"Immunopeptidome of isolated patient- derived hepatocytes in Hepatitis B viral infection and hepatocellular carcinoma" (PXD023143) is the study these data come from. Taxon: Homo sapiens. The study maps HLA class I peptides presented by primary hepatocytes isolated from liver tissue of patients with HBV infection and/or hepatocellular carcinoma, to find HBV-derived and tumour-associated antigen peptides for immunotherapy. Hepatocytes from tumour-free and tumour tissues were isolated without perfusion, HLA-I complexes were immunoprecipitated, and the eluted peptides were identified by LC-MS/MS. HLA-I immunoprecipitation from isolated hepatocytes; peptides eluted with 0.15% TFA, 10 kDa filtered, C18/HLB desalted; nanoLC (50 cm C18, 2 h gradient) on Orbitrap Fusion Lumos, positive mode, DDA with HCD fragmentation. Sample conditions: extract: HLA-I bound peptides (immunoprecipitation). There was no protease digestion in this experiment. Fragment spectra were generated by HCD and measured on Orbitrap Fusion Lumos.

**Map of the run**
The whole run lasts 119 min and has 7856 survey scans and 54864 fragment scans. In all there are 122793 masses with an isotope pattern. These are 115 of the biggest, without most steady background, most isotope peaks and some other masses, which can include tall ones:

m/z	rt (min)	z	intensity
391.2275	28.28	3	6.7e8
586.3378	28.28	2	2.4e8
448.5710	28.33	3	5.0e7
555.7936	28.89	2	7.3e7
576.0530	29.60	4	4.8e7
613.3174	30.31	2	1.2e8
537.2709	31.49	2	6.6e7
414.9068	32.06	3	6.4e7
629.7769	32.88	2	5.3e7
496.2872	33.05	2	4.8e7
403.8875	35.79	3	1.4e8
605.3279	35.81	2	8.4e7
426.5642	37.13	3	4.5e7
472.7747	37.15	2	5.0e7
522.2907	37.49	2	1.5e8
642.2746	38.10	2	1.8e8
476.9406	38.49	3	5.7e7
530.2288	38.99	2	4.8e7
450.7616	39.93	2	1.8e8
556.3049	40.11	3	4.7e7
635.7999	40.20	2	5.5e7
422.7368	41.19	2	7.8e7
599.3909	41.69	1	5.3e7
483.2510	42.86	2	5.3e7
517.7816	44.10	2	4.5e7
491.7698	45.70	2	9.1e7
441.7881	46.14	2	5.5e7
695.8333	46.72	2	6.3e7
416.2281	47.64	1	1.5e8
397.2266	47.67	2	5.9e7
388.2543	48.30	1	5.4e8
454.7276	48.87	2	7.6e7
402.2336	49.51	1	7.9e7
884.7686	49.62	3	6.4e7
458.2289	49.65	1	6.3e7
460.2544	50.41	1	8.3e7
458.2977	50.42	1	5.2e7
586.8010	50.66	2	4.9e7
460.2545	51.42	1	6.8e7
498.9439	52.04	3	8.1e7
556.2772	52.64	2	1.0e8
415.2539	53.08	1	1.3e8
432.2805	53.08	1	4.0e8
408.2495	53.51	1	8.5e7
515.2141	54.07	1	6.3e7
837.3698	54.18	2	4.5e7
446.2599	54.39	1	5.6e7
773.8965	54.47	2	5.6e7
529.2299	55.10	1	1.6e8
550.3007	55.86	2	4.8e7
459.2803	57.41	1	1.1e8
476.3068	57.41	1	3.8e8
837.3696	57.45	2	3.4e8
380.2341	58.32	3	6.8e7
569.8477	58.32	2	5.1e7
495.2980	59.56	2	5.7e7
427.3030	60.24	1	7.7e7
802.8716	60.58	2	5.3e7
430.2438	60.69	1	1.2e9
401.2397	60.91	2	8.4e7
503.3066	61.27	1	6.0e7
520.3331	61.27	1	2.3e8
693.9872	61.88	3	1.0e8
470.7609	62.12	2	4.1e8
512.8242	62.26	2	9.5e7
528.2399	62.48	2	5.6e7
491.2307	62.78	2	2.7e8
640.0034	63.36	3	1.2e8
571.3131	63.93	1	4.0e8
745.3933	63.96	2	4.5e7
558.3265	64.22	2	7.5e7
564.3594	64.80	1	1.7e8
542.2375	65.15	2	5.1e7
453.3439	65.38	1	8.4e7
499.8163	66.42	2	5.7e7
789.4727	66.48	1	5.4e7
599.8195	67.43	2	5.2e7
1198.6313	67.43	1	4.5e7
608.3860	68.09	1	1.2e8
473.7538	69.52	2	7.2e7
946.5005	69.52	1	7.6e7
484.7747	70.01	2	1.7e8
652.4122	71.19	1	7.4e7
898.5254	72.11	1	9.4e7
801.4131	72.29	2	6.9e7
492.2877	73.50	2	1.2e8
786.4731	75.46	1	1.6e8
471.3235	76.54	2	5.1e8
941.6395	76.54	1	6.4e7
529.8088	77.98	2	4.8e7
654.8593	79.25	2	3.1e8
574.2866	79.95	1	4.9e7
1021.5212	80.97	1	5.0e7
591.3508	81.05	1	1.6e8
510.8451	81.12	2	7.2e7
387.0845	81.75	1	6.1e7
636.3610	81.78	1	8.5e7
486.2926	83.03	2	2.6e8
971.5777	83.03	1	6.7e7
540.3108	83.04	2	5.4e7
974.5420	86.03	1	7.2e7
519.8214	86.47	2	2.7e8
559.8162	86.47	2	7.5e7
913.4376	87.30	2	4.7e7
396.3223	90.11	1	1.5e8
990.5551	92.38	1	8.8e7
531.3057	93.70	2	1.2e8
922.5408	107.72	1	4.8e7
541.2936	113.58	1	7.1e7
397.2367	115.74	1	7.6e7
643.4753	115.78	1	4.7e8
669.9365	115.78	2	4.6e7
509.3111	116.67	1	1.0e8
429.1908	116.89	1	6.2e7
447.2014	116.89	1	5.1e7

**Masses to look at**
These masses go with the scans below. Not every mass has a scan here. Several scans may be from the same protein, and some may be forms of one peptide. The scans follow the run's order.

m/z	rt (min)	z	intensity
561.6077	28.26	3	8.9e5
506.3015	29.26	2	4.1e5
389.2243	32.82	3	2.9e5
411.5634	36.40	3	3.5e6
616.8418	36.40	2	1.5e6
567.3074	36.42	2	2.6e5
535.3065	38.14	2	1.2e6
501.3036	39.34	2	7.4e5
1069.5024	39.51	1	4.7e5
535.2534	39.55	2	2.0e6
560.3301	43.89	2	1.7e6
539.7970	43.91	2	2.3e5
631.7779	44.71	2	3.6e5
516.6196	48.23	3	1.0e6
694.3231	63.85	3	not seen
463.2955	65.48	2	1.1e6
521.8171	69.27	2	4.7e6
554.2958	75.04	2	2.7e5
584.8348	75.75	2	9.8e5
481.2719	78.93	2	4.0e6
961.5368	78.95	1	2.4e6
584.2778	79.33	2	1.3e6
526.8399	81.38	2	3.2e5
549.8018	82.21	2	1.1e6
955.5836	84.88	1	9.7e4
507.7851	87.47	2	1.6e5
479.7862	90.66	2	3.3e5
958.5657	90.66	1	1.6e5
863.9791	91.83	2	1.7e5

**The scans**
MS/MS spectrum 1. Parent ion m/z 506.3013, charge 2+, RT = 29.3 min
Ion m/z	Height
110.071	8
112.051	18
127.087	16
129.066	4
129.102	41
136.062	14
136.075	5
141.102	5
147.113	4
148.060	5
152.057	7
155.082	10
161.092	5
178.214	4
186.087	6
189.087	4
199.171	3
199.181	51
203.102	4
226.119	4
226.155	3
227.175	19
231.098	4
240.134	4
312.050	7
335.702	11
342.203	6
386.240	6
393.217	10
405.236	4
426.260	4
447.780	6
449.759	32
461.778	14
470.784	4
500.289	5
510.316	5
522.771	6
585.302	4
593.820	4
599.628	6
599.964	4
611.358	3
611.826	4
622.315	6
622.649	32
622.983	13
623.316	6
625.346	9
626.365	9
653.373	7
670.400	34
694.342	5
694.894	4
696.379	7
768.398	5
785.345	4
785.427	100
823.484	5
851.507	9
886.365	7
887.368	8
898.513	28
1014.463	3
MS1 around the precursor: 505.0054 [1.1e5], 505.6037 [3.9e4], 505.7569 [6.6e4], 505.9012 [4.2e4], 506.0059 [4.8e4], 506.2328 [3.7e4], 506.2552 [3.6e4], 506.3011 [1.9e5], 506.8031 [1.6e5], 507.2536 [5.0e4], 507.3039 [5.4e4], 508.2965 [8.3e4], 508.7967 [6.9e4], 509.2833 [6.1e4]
Call: LLDQRPKAA
Confidence in the match: 99%
Peak assignments:
y2: 161.092
a2: 199.181
PK internal: 226.155
b2: 227.175
y6++: 335.702
b3: 342.203
y4: 386.240
y7++: 393.217
b7++: 426.260
y8++: 449.759
b8++: 461.778
QRPK internal: 510.316
b5: 626.365
y6-NH3: 653.373
y6: 670.400
y7-NH3: 768.398
y7: 785.427
b7: 851.507
y8: 898.513

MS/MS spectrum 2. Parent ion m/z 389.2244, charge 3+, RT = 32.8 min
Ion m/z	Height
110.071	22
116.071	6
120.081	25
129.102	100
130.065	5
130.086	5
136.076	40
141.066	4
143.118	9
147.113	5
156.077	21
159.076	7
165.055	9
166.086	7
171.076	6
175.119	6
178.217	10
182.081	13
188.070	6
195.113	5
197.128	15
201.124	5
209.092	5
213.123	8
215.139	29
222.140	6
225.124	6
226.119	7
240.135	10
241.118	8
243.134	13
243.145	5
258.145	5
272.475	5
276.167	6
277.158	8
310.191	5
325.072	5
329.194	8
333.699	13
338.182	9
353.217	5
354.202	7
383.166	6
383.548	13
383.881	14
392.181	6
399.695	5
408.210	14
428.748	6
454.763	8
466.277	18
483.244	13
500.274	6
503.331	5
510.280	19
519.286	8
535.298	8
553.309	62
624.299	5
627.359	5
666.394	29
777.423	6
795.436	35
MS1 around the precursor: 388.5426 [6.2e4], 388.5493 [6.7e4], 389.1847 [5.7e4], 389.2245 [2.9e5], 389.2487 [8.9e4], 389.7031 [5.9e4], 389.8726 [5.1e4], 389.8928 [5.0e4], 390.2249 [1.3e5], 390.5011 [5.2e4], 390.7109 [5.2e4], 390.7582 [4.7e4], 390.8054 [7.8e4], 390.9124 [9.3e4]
Call: KELELSKRY
Confidence in the match: 99%
Peak assignments:
imm Y: 136.076
y1: 182.081
LS internal: 201.124
EL-CO internal: 215.139
EL-H2O internal: 225.124
b2-H2O: 240.135
b2-NH3: 241.118
EL internal: 243.134
b2: 258.145
y4++: 277.158
y5++: 333.699
y2: 338.182
b3-H2O: 353.217
b3-NH3: 354.202
precursor-NH3+++: 383.548
precursor-NH3+++ M+1: 383.881
y7++: 454.763
y3: 466.277
b4-NH3: 483.244
b4: 500.274
y8-H2O++: 510.280
y8++: 519.286
y4-H2O: 535.298
y4: 553.309
y5: 666.394
y6-H2O: 777.423
y6: 795.436

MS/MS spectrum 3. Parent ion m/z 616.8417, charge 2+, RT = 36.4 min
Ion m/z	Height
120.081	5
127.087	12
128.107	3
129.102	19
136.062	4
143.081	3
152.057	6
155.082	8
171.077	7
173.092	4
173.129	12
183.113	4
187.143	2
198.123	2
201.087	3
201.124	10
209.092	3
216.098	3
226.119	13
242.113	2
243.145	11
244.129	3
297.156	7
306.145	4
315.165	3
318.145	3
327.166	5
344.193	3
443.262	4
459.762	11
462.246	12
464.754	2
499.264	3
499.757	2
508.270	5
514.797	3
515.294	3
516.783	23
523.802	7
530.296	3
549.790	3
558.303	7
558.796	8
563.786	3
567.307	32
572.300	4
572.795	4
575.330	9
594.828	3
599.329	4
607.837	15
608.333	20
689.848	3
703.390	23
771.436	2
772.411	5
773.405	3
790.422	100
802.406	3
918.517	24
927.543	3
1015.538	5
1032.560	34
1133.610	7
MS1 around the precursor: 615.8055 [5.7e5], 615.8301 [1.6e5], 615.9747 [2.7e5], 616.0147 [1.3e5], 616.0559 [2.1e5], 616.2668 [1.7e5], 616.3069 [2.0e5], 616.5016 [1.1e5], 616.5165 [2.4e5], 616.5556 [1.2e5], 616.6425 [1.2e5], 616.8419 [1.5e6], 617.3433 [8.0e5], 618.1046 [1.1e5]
Call: VTNKSQIRTW
Confidence in the match: 99%
Peak assignments:
a2: 173.129
b2-H2O: 183.113
b2: 201.124
TN internal: 216.098
NK internal: 243.145
b3-H2O: 297.156
y2: 306.145
b3: 315.165
TNK internal: 344.193
b4: 443.262
y7++: 459.762
y3: 462.246
y8-NH3++: 508.270
b9++: 514.797
b9++ M+1: 515.294
y8++: 516.783
b5: 530.296
y4-NH3: 558.303
y9-NH3++: 558.796
y9++: 567.307
y4: 575.330
precursor-H2O++: 607.837
precursor-NH3++: 608.333
y5: 703.390
b7: 771.436
y6-H2O: 772.411
y6: 790.422
y7: 918.517
b8: 927.543
y8-NH3: 1015.538
y8: 1032.560
y9: 1133.610

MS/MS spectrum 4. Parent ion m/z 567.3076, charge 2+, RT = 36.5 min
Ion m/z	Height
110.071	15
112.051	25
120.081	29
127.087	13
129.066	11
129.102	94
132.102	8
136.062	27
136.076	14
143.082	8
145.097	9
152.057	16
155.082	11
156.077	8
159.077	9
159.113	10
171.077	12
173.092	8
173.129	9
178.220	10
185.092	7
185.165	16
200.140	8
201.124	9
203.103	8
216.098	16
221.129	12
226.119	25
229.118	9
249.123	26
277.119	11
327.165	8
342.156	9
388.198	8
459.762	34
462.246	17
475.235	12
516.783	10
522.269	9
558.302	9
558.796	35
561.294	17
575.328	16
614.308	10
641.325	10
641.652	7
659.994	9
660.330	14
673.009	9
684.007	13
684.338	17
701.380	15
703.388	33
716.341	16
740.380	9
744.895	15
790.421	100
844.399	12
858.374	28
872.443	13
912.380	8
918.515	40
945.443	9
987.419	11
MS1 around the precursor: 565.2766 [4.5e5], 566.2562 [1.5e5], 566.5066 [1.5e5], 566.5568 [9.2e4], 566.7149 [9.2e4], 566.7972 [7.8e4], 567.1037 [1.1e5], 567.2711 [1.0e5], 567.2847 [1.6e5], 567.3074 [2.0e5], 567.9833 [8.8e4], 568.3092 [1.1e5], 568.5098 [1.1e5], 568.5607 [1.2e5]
Compared with scan 3, the neutral mass is about 99.07 Da lighter. Recurring here: that scan's y3, y4, y5, y6, y7, y7++ and y8++. Shifted by that mass: scan 3's b3 to 216.098 (b2 here).
Call: TNKSQIRTW
Confidence in the match: 99%
Peak assignments:
b2: 216.098
b3-NH3: 327.165
y7++: 459.762
y3: 462.246
y8++: 516.783
precursor-H2O++: 558.302
precursor-NH3++: 558.796
y4: 575.328
y5: 703.388
y6: 790.421
y7: 918.515

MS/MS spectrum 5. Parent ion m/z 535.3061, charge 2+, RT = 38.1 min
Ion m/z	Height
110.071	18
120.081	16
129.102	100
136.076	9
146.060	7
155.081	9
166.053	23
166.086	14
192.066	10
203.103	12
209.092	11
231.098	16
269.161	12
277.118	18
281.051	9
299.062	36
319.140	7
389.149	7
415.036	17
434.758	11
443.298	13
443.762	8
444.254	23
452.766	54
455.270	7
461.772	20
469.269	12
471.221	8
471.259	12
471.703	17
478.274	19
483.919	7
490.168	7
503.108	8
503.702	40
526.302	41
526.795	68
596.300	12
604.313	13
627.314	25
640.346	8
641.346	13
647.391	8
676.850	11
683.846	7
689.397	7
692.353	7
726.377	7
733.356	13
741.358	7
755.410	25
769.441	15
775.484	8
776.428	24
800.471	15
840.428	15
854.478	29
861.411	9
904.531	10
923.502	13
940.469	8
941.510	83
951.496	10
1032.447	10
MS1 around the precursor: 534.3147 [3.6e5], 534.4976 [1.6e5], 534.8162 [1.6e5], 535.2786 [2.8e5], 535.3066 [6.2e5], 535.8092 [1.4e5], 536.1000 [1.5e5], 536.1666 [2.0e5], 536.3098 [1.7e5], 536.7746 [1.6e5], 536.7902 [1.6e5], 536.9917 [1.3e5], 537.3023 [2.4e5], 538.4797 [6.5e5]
Call: KSVKKGFEF
Confidence in the match: 99%
Peak assignments:
imm F: 120.081
y1: 166.086
y2-H2O: 277.118
b4: 443.298
b8-H2O++: 443.762
b8-NH3++: 444.254
b8++: 452.766
y8++: 471.259
precursor-H2O++: 526.302
precursor-NH3++: 526.795
y5: 627.314
y6: 755.410
b7: 775.484
y7: 854.478
b8: 904.531
y8-H2O: 923.502
y8: 941.510

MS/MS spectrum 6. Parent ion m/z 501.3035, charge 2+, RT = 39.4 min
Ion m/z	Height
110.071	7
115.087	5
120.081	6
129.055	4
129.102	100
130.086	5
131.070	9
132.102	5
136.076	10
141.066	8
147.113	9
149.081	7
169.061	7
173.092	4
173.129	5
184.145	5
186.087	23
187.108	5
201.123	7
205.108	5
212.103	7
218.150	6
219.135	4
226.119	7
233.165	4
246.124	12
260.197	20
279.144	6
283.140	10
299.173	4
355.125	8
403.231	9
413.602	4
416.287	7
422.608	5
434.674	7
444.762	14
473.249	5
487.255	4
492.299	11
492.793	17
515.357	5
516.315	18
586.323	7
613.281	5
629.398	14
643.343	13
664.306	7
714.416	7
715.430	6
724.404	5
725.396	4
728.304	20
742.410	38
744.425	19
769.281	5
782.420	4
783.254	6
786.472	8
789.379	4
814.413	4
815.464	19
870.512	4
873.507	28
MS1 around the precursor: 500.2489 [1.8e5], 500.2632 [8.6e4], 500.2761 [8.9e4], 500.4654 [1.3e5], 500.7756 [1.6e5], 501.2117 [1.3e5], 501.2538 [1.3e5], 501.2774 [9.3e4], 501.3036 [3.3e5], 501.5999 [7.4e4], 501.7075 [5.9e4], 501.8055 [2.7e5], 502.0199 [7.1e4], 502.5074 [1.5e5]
Call: KSAEAVGVKI
Confidence in the match: 99%
Peak assignments:
y1: 132.102
y2: 260.197
y4: 416.287
b5: 487.255
precursor-H2O++: 492.299
precursor-NH3++: 492.793
y5: 515.357
b6: 586.323
b7: 643.343
a8: 714.416
y7: 715.430
b8-H2O: 724.404
b8: 742.410
y8: 786.472
b9: 870.512
y9: 873.507

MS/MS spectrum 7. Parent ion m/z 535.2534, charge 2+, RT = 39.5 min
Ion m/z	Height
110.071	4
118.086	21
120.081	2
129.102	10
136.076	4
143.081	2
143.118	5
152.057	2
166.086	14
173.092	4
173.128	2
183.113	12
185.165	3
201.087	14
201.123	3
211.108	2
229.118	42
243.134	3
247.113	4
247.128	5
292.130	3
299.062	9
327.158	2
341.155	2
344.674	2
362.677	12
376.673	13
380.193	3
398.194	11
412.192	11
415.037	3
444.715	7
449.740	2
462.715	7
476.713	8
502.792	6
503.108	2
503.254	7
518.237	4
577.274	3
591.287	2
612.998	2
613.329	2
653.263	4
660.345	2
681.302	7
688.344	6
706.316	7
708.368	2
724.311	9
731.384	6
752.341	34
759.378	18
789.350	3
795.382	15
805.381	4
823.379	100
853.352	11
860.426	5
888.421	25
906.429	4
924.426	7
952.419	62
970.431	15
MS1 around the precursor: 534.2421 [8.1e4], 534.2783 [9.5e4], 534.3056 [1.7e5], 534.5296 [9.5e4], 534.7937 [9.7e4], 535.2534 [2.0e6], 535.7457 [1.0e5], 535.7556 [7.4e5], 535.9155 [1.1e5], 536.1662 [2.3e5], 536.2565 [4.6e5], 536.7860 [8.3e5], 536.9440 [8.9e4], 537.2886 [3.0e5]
Call: VM[Oxidation]DRYAAEV
Confidence in the match: 99%
Peak assignments:
y1: 118.086
imm Y: 136.076
AA internal: 143.081
AE-CO internal: 173.092
b2-CH4SO: 183.113
AE internal: 201.087
y2-H2O: 229.118
b2: 247.113
y2: 247.128
b5++: 341.155
b6++: 376.673
b7++: 412.192
b8++: 476.713
precursor-CH4SO++: 503.254
b4: 518.237
b5: 681.302
b6-CH4SO: 688.344
y6: 708.368
b6: 752.341
b7-CH4SO: 759.378
a7: 795.382
b7: 823.379
b8-CH4SO: 888.421
y8-CH4SO: 906.429
a8: 924.426
b8: 952.419
y8: 970.431

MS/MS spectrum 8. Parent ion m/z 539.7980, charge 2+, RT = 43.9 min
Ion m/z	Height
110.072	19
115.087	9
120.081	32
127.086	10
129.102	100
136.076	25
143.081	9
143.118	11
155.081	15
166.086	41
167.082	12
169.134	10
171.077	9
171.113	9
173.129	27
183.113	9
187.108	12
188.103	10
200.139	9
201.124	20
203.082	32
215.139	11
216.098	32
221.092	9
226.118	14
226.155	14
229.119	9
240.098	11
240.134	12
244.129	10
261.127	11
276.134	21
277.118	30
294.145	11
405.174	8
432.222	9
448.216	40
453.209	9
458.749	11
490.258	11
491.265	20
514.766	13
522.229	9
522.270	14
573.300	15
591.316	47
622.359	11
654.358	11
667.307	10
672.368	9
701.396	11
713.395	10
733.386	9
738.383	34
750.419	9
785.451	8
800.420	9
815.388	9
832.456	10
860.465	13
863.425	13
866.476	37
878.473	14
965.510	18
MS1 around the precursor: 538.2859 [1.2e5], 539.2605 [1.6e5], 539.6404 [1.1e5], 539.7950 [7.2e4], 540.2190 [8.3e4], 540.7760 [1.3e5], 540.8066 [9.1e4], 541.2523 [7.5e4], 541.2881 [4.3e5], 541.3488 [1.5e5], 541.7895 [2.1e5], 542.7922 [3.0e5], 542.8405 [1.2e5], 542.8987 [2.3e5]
Call: ISQQKTVQF
Confidence in the match: 99%
Peak assignments:
imm F: 120.081
y1: 166.086
a2: 173.129
b2-H2O: 183.113
b2: 201.124
y2-H2O: 276.134
y2-NH3: 277.118
y2: 294.145
y5: 622.359
y6-NH3: 733.386
y6: 750.419
b7: 785.451
y7-H2O: 860.465
y7: 878.473
y8: 965.510

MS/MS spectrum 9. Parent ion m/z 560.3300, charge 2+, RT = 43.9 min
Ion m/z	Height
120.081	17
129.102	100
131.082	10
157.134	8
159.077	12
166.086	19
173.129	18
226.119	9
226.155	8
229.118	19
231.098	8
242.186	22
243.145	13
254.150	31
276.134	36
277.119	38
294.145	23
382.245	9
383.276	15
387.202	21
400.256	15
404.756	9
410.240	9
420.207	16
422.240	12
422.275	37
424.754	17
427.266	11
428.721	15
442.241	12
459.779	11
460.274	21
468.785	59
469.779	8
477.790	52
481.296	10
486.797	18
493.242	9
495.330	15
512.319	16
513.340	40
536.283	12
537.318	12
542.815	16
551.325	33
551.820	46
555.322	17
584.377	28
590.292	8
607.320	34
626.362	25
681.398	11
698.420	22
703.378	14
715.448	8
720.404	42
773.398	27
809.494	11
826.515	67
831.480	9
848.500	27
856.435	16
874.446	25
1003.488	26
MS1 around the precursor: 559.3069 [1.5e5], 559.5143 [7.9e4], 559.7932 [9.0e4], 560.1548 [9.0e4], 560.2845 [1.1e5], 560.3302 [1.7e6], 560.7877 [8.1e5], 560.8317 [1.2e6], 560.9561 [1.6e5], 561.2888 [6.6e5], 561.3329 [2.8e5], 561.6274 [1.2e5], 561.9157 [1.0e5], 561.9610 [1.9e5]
Call: GTLKIANKQF
Confidence in the match: 99%
Peak assignments:
imm F: 120.081
a2: 131.082
b2: 159.077
y1: 166.086
LK internal: 242.186
NK internal: 243.145
b3-H2O: 254.150
y2-H2O: 276.134
y2-NH3: 277.119
y2: 294.145
b4-H2O: 382.245
b4: 400.256
b8-H2O++: 404.756
y3: 422.240
y7++: 424.754
KIAN internal: 427.266
ANKQ internal: 442.241
b9-H2O++: 468.785
b9++: 477.790
y8++: 481.296
b5-H2O: 495.330
b5: 513.340
y4: 536.283
precursor-H2O++: 551.325
precursor-NH3++: 551.820
b6: 584.377
y5-NH3: 590.292
y5: 607.320
b7-NH3: 681.398
b7: 698.420
y6-NH3: 703.378
y6: 720.404
b8-NH3: 809.494
b8: 826.515
y7-NH3: 831.480
y7: 848.500

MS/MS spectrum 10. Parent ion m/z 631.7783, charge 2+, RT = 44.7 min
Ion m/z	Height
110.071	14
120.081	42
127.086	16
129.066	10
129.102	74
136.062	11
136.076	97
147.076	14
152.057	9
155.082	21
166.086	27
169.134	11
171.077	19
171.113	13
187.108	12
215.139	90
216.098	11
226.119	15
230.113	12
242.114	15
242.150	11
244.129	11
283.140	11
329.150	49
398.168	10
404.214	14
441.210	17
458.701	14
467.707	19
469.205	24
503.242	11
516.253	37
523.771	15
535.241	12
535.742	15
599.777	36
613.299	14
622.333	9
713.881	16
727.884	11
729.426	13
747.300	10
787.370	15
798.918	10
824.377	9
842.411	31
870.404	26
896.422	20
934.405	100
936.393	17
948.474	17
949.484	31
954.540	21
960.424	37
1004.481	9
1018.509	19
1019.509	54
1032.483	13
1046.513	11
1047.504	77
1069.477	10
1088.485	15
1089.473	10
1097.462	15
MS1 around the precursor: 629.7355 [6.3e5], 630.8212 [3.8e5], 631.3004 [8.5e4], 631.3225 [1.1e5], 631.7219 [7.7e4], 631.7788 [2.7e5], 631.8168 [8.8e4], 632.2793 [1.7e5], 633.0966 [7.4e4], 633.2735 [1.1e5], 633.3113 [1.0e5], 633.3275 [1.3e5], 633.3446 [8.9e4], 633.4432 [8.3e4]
Call: SSQGRPSSM[Oxidation]YF
Confidence in the match: 99%
Peak assignments:
imm F: 120.081
imm Y: 136.076
a2: 147.076
y1: 166.086
y2: 329.150
b9-H2O++: 458.701
b9++: 467.707
b5: 516.253
y9-H2O++: 535.742
precursor-CH4SO++: 599.777
y6: 747.300
b8: 787.370
b9-CH4SO: 870.404
y8-CH4SO: 896.422
b9: 934.405
y8: 960.424
a10: 1069.477
y9: 1088.485
b10: 1097.462

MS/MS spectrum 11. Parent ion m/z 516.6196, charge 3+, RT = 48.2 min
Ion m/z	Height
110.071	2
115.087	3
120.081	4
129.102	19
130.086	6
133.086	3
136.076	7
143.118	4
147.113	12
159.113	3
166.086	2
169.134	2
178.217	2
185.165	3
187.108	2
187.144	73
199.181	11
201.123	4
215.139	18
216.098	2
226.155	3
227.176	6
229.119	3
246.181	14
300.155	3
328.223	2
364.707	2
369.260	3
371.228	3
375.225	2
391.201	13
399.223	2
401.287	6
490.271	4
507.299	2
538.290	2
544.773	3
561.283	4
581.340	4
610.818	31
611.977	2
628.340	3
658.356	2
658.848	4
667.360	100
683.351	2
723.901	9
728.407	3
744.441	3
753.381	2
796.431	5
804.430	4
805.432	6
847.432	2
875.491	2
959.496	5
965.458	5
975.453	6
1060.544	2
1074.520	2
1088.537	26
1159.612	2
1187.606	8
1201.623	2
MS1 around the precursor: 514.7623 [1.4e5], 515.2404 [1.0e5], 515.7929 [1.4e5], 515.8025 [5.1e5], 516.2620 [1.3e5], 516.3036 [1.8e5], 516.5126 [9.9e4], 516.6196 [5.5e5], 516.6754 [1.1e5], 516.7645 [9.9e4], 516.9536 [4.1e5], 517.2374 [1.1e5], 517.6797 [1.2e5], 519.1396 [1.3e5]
Call: TLIVRPDNTYEVK
Confidence in the match: 99%
Peak assignments:
y1-H2O: 129.102
y1-NH3: 130.086
imm Y: 136.076
y1: 147.113
a2: 187.144
LI-CO internal: 199.181
EV-CO internal: 201.123
b2: 215.139
NT internal: 216.098
LI internal: 227.176
EV internal: 229.119
y2: 246.181
b3: 328.223
IVR internal: 369.260
y3: 375.225
y4: 538.290
y9++: 561.283
y10++: 610.818
y11-H2O++: 658.356
y11-NH3++: 658.848
y11++: 667.360
y12++: 723.901
y6: 753.381
y8: 965.458

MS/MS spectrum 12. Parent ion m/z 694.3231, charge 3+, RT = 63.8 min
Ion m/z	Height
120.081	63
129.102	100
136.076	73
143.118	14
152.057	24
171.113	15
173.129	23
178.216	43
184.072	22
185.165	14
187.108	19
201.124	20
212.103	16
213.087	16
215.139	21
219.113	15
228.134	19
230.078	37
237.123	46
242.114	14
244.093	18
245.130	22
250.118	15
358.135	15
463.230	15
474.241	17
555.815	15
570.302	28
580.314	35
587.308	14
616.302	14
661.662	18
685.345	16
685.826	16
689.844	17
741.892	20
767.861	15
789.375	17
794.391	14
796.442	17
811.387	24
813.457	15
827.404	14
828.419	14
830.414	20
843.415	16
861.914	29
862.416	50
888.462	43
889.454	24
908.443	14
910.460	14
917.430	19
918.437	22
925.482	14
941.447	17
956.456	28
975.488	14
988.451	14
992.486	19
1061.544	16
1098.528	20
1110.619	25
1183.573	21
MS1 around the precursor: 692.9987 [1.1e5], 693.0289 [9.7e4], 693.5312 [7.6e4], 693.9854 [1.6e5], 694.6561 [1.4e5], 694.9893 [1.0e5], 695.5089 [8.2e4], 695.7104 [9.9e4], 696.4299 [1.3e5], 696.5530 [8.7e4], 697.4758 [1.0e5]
Call: unidentified

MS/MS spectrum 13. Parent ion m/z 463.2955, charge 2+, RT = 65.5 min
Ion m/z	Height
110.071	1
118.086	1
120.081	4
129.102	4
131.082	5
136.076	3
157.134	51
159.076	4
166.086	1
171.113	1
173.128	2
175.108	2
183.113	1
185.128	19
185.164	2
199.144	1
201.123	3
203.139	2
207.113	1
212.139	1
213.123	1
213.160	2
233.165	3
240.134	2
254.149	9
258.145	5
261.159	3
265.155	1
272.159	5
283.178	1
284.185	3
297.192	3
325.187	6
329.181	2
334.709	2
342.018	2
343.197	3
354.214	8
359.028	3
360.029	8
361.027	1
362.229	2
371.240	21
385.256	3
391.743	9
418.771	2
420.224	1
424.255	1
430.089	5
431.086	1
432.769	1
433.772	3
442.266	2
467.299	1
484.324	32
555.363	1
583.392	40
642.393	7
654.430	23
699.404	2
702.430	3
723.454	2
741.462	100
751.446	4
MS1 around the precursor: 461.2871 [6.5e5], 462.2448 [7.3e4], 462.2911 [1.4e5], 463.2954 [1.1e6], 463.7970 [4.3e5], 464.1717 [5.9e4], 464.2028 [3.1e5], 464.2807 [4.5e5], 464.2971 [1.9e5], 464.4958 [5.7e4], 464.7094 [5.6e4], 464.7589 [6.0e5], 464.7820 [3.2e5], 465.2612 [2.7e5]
Call: ALSAVLPRV
Confidence in the match: 99%
Peak assignments:
y1: 118.086
SA-CO internal: 131.082
a2: 157.134
SA internal: 159.076
AV internal: 171.113
LS-CO internal: 173.128
LS-H2O internal: 183.113
b2: 185.128
VL-CO internal: 185.164
LS internal: 201.123
VL internal: 213.160
SAV-H2O internal: 240.134
b3-H2O: 254.149
SAV internal: 258.145
b3: 272.159
b4-H2O: 325.187
b4: 343.197
y3-NH3: 354.214
y7-H2O++: 362.229
y3: 371.240
y8-H2O++: 418.771
b5-H2O: 424.255
b5: 442.266
y4-NH3: 467.299
y4: 484.324
y5: 583.392
y6: 654.430
y7-H2O: 723.454
y7: 741.462

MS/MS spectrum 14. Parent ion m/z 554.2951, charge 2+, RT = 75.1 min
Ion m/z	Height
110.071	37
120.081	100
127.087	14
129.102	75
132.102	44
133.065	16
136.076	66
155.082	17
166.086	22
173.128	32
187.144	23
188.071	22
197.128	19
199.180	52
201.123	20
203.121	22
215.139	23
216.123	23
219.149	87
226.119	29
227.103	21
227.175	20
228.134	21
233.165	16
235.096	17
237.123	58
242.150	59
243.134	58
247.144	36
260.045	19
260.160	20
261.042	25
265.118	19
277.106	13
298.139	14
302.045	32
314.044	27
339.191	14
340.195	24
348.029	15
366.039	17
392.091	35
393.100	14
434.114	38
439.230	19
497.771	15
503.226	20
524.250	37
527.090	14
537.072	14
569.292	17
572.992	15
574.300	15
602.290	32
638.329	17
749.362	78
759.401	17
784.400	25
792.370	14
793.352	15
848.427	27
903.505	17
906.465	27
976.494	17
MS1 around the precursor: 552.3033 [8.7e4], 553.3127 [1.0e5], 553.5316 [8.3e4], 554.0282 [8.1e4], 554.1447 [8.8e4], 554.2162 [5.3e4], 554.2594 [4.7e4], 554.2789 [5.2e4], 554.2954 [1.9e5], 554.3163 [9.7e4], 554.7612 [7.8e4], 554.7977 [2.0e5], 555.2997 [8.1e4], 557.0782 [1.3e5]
Call: FVYGGPQVQL
Confidence in the match: 90%
Peak assignments:
imm F: 120.081
y1: 132.102
imm Y: 136.076
a2: 219.149
y2-H2O: 242.150
y2-NH3: 243.134
b2: 247.144
y2: 260.160
b5: 524.250
b7: 749.362
b8: 848.427
b9: 976.494

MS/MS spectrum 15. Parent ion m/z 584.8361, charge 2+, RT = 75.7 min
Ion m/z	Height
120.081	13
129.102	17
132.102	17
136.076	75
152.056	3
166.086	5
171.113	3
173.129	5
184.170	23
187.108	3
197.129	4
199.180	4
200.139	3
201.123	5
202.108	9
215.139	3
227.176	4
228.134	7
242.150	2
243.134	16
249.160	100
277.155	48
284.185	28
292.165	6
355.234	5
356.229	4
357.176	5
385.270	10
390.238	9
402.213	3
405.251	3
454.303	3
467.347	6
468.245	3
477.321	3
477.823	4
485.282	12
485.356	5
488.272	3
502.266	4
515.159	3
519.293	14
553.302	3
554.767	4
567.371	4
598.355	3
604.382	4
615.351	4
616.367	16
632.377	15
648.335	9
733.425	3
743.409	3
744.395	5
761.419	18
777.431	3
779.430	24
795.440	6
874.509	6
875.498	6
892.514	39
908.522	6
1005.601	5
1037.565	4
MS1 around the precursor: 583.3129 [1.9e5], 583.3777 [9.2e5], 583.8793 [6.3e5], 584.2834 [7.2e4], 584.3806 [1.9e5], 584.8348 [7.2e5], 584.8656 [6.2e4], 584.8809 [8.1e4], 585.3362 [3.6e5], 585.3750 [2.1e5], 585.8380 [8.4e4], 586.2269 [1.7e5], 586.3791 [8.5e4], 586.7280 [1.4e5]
Call: YLLYKNLEL
Confidence in the match: 99%
Peak assignments:
y1: 132.102
imm Y: 136.076
LL-CO internal: 199.180
NL-CO internal: 200.139
LL internal: 227.176
NL internal: 228.134
y2-H2O: 243.134
a2: 249.160
b2: 277.155
YK internal: 292.165
KNL internal: 356.229
NLE internal: 357.176
b3: 390.238
LYK internal: 405.251
y4: 488.272
LYKN internal: 519.293
b4: 553.302
y5-H2O: 598.355
y5: 616.367
y6-H2O: 761.419
b6-H2O: 777.431
y6: 779.430
b6: 795.440
y7-H2O: 874.509
y7: 892.514
b7: 908.522
y8: 1005.601
b8: 1037.565

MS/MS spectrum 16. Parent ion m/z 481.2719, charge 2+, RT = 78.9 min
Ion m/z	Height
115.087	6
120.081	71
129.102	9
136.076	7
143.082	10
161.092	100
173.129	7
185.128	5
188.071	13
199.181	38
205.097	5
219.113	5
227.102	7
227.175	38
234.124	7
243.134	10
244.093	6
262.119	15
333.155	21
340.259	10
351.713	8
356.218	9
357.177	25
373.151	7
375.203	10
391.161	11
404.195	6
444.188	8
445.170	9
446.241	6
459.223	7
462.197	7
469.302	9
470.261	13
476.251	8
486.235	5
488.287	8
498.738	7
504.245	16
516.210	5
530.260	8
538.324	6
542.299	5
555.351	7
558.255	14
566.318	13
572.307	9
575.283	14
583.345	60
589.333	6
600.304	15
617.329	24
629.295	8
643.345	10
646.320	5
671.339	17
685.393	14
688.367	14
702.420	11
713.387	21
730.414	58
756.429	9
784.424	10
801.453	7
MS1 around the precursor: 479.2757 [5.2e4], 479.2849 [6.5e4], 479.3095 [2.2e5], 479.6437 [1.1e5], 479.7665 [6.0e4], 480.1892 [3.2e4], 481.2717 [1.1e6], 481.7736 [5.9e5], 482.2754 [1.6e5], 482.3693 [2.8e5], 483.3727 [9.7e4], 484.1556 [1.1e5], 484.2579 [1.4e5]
Call: ILLENFAAA
Confidence in the match: 99%
Peak assignments:
imm F: 120.081
y2-H2O: 143.082
y2: 161.092
a2: 199.181
FA internal: 219.113
b2: 227.175
NF-CO internal: 234.124
LE internal: 243.134
EN internal: 244.093
NF internal: 262.119
NFA internal: 333.155
b3: 340.259
LLE internal: 356.218
LEN internal: 357.177
ENF-H2O internal: 373.151
ENF internal: 391.161
NFAA internal: 404.195
ENFA internal: 462.197
b4: 469.302
LLEN internal: 470.261
LENF internal: 504.245
a5: 555.351
b5-NH3: 566.318
b5: 583.345
a6: 702.420
b6-NH3: 713.387
b6: 730.414
b7-NH3: 784.424
b7: 801.453

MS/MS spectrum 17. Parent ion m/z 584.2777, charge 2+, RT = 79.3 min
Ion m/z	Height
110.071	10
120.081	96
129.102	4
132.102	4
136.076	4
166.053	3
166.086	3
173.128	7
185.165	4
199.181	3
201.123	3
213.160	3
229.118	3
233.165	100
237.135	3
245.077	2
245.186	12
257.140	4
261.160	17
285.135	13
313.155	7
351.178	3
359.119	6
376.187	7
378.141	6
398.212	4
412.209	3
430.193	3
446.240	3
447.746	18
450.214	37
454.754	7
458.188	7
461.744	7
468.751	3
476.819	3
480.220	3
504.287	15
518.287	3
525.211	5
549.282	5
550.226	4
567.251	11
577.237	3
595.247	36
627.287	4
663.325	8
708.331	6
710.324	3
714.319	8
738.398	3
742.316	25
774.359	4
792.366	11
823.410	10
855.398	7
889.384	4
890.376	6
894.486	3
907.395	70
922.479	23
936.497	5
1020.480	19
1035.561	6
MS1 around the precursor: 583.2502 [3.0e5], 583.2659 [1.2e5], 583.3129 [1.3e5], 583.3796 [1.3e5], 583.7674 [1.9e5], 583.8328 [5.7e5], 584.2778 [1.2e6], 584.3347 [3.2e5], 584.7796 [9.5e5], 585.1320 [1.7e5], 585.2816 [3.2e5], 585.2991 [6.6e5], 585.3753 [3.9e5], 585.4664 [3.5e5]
Call: FLDENVHFF
Confidence in the match: 99%
Peak assignments:
imm H: 110.071
imm F: 120.081
y1: 166.086
LD-CO internal: 201.123
LD internal: 229.118
a2: 233.165
VH internal: 237.135
DE internal: 245.077
HF-CO internal: 257.140
b2: 261.160
HF internal: 285.135
y2: 313.155
NVH internal: 351.178
DEN internal: 359.119
b3: 376.187
y3: 450.214
DENV internal: 458.188
ENVH internal: 480.220
y4: 549.282
y5: 663.325
y6-H2O: 774.359
y6: 792.366
b7: 855.398
y7-H2O: 889.384
y7-NH3: 890.376
y7: 907.395
y8: 1020.480

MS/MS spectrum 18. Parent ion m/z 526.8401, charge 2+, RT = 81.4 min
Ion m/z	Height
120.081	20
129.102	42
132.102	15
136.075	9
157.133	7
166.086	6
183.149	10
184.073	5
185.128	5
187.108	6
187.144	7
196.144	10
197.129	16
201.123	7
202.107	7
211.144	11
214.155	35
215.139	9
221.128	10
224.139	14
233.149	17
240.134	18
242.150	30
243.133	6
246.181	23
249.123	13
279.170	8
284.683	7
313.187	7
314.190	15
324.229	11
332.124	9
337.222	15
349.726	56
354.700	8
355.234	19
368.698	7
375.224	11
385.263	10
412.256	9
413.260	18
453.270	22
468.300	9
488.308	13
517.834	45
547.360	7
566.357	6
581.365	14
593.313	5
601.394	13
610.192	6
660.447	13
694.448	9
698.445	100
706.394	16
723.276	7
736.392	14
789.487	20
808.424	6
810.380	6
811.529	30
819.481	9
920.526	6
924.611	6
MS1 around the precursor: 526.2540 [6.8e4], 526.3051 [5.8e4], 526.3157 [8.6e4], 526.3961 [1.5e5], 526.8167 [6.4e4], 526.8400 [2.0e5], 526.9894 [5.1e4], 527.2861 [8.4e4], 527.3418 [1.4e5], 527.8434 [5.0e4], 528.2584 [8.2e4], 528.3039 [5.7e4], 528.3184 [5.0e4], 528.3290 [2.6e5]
Call: QLLPLLEKV
Confidence in the match: 99%
Peak assignments:
LP-CO internal: 183.149
LP internal: 211.144
a2: 214.155
LE-CO internal: 215.139
b2-H2O: 224.139
b2: 242.150
LE internal: 243.133
y2: 246.181
LLP internal: 324.229
b3-H2O: 337.222
y6++: 349.726
b3: 355.234
y3: 375.224
PLLE internal: 453.270
b8++: 468.300
y4: 488.308
precursor-H2O++: 517.834
b5-H2O: 547.360
PLLEK internal: 581.365
y5: 601.394
b6-H2O: 660.447
y6: 698.445
b7-H2O: 789.487
y7: 811.529
y8: 924.611

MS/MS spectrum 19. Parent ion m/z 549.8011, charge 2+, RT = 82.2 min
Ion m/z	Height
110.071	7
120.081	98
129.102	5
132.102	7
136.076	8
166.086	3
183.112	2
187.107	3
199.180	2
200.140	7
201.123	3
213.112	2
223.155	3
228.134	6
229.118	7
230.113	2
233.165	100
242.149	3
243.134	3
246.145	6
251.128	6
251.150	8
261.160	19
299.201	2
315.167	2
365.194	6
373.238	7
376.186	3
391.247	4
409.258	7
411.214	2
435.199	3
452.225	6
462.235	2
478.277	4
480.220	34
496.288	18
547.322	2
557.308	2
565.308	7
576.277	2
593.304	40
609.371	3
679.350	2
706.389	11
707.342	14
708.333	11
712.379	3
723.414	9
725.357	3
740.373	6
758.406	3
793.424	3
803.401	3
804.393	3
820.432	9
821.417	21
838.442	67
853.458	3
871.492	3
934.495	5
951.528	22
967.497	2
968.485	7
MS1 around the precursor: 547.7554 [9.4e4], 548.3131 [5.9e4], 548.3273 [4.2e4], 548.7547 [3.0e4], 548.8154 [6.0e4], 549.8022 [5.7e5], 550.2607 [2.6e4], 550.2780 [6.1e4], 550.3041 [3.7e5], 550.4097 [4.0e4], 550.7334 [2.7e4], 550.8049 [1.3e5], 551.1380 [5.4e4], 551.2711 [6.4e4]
Call: FLDNLHINL
Confidence in the match: 99%
Peak assignments:
imm H: 110.071
imm F: 120.081
y1: 132.102
LH-CO internal: 223.155
y2-H2O: 228.134
y2-NH3: 229.118
a2: 233.165
y2: 246.145
LH internal: 251.150
b2: 261.160
NLH internal: 365.194
b3: 376.186
y7-NH3++: 411.214
y4-H2O: 478.277
DNLH internal: 480.220
y4: 496.288
y5: 609.371
y6-NH3: 706.389
a6: 712.379
y6: 723.414
b6: 740.373
y7-H2O: 820.432
y7-NH3: 821.417
y7: 838.442
b7: 853.458
y8-NH3: 934.495
y8: 951.528
b8: 967.497

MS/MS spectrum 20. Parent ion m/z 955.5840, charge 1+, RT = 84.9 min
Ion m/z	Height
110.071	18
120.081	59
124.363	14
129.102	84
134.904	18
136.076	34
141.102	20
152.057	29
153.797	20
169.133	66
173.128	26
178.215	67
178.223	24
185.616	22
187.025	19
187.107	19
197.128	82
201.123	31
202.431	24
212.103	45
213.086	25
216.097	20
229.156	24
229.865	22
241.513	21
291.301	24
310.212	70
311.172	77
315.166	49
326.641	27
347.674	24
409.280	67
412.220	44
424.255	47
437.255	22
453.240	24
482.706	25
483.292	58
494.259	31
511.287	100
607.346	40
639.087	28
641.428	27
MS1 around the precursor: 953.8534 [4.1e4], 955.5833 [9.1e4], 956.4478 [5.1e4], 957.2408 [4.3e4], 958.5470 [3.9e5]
Call: SLNPVIVTL
Confidence in the match: 98%
Peak assignments:
a2: 173.128
b2: 201.123
PVI internal: 310.212
NPV internal: 311.172
b3: 315.166
PVIV internal: 409.280
b4: 412.220
LNPV internal: 424.255
a5: 483.292
b5-NH3: 494.259
b5: 511.287
b6-NH3: 607.346
y6: 641.428

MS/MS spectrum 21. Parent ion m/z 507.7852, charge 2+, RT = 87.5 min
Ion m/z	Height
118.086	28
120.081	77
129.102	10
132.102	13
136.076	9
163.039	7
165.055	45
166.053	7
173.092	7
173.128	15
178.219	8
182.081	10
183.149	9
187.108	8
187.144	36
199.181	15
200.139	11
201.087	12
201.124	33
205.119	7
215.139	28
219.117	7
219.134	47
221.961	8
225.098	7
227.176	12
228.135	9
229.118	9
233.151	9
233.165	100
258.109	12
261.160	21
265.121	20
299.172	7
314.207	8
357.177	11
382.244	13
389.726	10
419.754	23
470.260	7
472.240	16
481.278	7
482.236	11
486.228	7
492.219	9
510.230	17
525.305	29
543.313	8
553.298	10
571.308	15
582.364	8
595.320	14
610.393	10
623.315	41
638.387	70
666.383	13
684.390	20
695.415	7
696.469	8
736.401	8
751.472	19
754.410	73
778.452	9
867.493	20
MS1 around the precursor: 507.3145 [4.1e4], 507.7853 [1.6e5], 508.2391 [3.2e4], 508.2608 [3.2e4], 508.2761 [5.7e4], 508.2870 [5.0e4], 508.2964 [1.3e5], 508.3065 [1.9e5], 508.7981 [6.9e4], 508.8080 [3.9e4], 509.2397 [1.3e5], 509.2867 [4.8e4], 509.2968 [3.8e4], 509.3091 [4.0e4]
Call: FLGDLSHLL
Confidence in the match: 99%
Peak assignments:
imm F: 120.081
y1: 132.102
y2-H2O: 227.176
a2: 233.165
b2: 261.160
y3: 382.244
y5: 582.364
y7-H2O: 736.401
y7: 754.410
y8: 867.493

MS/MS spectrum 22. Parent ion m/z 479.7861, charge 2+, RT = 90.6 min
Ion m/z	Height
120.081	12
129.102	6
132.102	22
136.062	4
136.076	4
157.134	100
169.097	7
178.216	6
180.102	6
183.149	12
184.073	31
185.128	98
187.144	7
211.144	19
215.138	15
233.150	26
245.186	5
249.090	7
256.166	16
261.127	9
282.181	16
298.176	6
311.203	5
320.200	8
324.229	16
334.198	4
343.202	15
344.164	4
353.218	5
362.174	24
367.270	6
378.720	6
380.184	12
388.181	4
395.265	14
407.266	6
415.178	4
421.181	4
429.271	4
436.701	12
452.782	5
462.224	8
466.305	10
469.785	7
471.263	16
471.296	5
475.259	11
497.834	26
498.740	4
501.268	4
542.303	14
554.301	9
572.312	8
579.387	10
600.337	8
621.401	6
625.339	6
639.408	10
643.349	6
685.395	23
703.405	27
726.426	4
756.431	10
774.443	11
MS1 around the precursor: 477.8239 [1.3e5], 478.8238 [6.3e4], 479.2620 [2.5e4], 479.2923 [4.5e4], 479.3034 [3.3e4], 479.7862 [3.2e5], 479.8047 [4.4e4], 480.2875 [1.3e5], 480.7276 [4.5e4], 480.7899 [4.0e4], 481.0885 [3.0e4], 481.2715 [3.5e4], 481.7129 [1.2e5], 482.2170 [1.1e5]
Call: ALAPLLM[Oxidation]TL
Confidence in the match: 99%
Peak assignments:
y1: 132.102
a2: 157.134
AP internal: 169.097
PL-CO internal: 183.149
b2: 185.128
PL internal: 211.144
y2-H2O: 215.138
y2: 233.150
M[Oxidation]T internal: 249.090
b3: 256.166
LM[Oxidation] internal: 261.127
LAP internal: 282.181
PLL internal: 324.229
b4: 353.218
y3-H2O: 362.174
y3: 380.184
LAPL internal: 395.265
y4-CH4SO: 429.271
b5: 466.305
PLLM[Oxidation] internal: 471.263
y4-H2O: 475.259
PLLM[Oxidation]T internal: 572.312
b6: 579.387
y6-CH4SO: 639.408
y6-H2O: 685.395
y6: 703.405
b7: 726.426
y7-H2O: 756.431
y7: 774.443

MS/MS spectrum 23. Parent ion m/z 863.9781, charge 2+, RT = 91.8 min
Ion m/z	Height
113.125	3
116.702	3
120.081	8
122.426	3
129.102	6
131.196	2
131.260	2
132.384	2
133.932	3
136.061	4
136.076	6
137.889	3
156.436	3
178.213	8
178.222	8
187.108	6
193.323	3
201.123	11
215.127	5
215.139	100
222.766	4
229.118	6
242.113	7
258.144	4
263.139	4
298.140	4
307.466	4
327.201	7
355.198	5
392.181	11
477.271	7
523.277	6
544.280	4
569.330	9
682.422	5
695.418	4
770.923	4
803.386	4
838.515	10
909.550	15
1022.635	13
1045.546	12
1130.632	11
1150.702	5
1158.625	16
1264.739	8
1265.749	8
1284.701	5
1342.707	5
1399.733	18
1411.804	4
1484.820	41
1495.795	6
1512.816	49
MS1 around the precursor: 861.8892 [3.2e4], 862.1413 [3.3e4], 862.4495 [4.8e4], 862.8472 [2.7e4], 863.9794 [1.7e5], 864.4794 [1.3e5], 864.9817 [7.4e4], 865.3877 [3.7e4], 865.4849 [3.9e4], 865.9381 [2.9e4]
Call: DLSFNQIARLPSGLPV
Confidence in the match: 99%
Peak assignments:
imm F: 120.081
a2: 201.123
y2: 215.139
b2: 229.118
PSG internal: 242.113
SGL internal: 258.144
b3-H2O: 298.140
LPSG internal: 355.198
b9++: 523.277
y6: 569.330
y8: 838.515
y9: 909.550
y10: 1022.635
b9: 1045.546
a10: 1130.632
y11: 1150.702
b10: 1158.625
y12: 1264.739
y12 M+1: 1265.749
b12: 1342.707
b13: 1399.733
y13: 1411.804
a14: 1484.820
b14-NH3: 1495.795
b14: 1512.816

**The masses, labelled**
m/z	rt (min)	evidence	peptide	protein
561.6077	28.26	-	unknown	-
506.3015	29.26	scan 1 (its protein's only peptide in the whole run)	LLDQRPKAA	AGMO (rests on one peptide)
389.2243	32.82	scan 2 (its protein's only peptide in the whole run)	KELELSKRY	FILIP1 (rests on one peptide)
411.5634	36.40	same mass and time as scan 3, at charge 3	VTNKSQIRTW	RPA1
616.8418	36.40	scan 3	VTNKSQIRTW	RPA1
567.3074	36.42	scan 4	TNKSQIRTW	RPA1
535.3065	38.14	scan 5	KSVKKGFEF	SEPTIN2
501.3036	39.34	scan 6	KSAEAVGVKI	RPA1
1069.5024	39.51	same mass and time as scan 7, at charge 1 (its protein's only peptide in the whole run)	VM[Oxidation]DRYAAEV	THRSP (rests on one peptide)
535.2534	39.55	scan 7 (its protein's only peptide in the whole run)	VM[Oxidation]DRYAAEV	THRSP (rests on one peptide)
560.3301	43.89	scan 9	GTLKIANKQF	RPA1
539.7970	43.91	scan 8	ISQQKTVQF	TANGO6
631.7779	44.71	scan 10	SSQGRPSSM[Oxidation]YF	UPF1
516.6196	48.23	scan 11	TLIVRPDNTYEVK	CALR
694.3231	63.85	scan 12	unknown	-
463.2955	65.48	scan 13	ALSAVLPRV	PDE2A
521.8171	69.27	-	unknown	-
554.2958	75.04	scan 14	FVYGGPQVQL	DPP9
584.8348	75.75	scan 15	YLLYKNLEL	PDE2A
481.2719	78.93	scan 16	ILLENFAAA	SLC22A10
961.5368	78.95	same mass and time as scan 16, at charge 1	ILLENFAAA	SLC22A10
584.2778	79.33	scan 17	FLDENVHFF	DPP9
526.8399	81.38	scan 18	QLLPLLEKV	TANGO6
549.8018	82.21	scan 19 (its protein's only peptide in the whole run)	FLDNLHINL	UGGT2 (rests on one peptide)
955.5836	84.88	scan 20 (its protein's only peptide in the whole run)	SLNPVIVTL	PKHD1 (rests on one peptide)
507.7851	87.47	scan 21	FLGDLSHLL	KDELR1
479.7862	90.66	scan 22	ALAPLLM[Oxidation]TL	SLC22A10 (or a close relative)
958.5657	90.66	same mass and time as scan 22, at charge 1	ALAPLLM[Oxidation]TL	SLC22A10 (or a close relative)
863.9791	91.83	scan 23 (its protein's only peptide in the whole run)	DLSFNQIARLPSGLPV	LUM (rests on one peptide)

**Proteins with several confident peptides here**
- Scans 3, 4, 6 and 9: 4 peptides of Replication protein A 70 kDa DNA-binding subunit (RPA1, P27694). These scans cover residues 103-112, 203-212 and 260-269 of its 616 residues.
- Scans 8 and 18: 2 peptides of Transport and Golgi organization protein 6 homolog (TANGO6, Q9C0B7). These scans cover residues 139-147 and 720-728 of its 1094 residues.
- Scans 13 and 15: 2 peptides of cGMP-dependent 3',5'-cyclic phosphodiesterase (PDE2A, O00408). These scans cover residues 70-78 and 669-677 of its 941 residues.
- Scans 14 and 17: 2 peptides of Dipeptidyl peptidase 9 (DPP9, Q86TI2). These scans cover residues 642-651 and 806-814 of its 863 residues.
- Scans 16 and 22: 2 peptides of Solute carrier family 22 member 10 (SLC22A10, Q63ZE4). These scans cover residues 35-43 and 481-489 of its 541 residues. 1 of the peptides could also come from a close relative.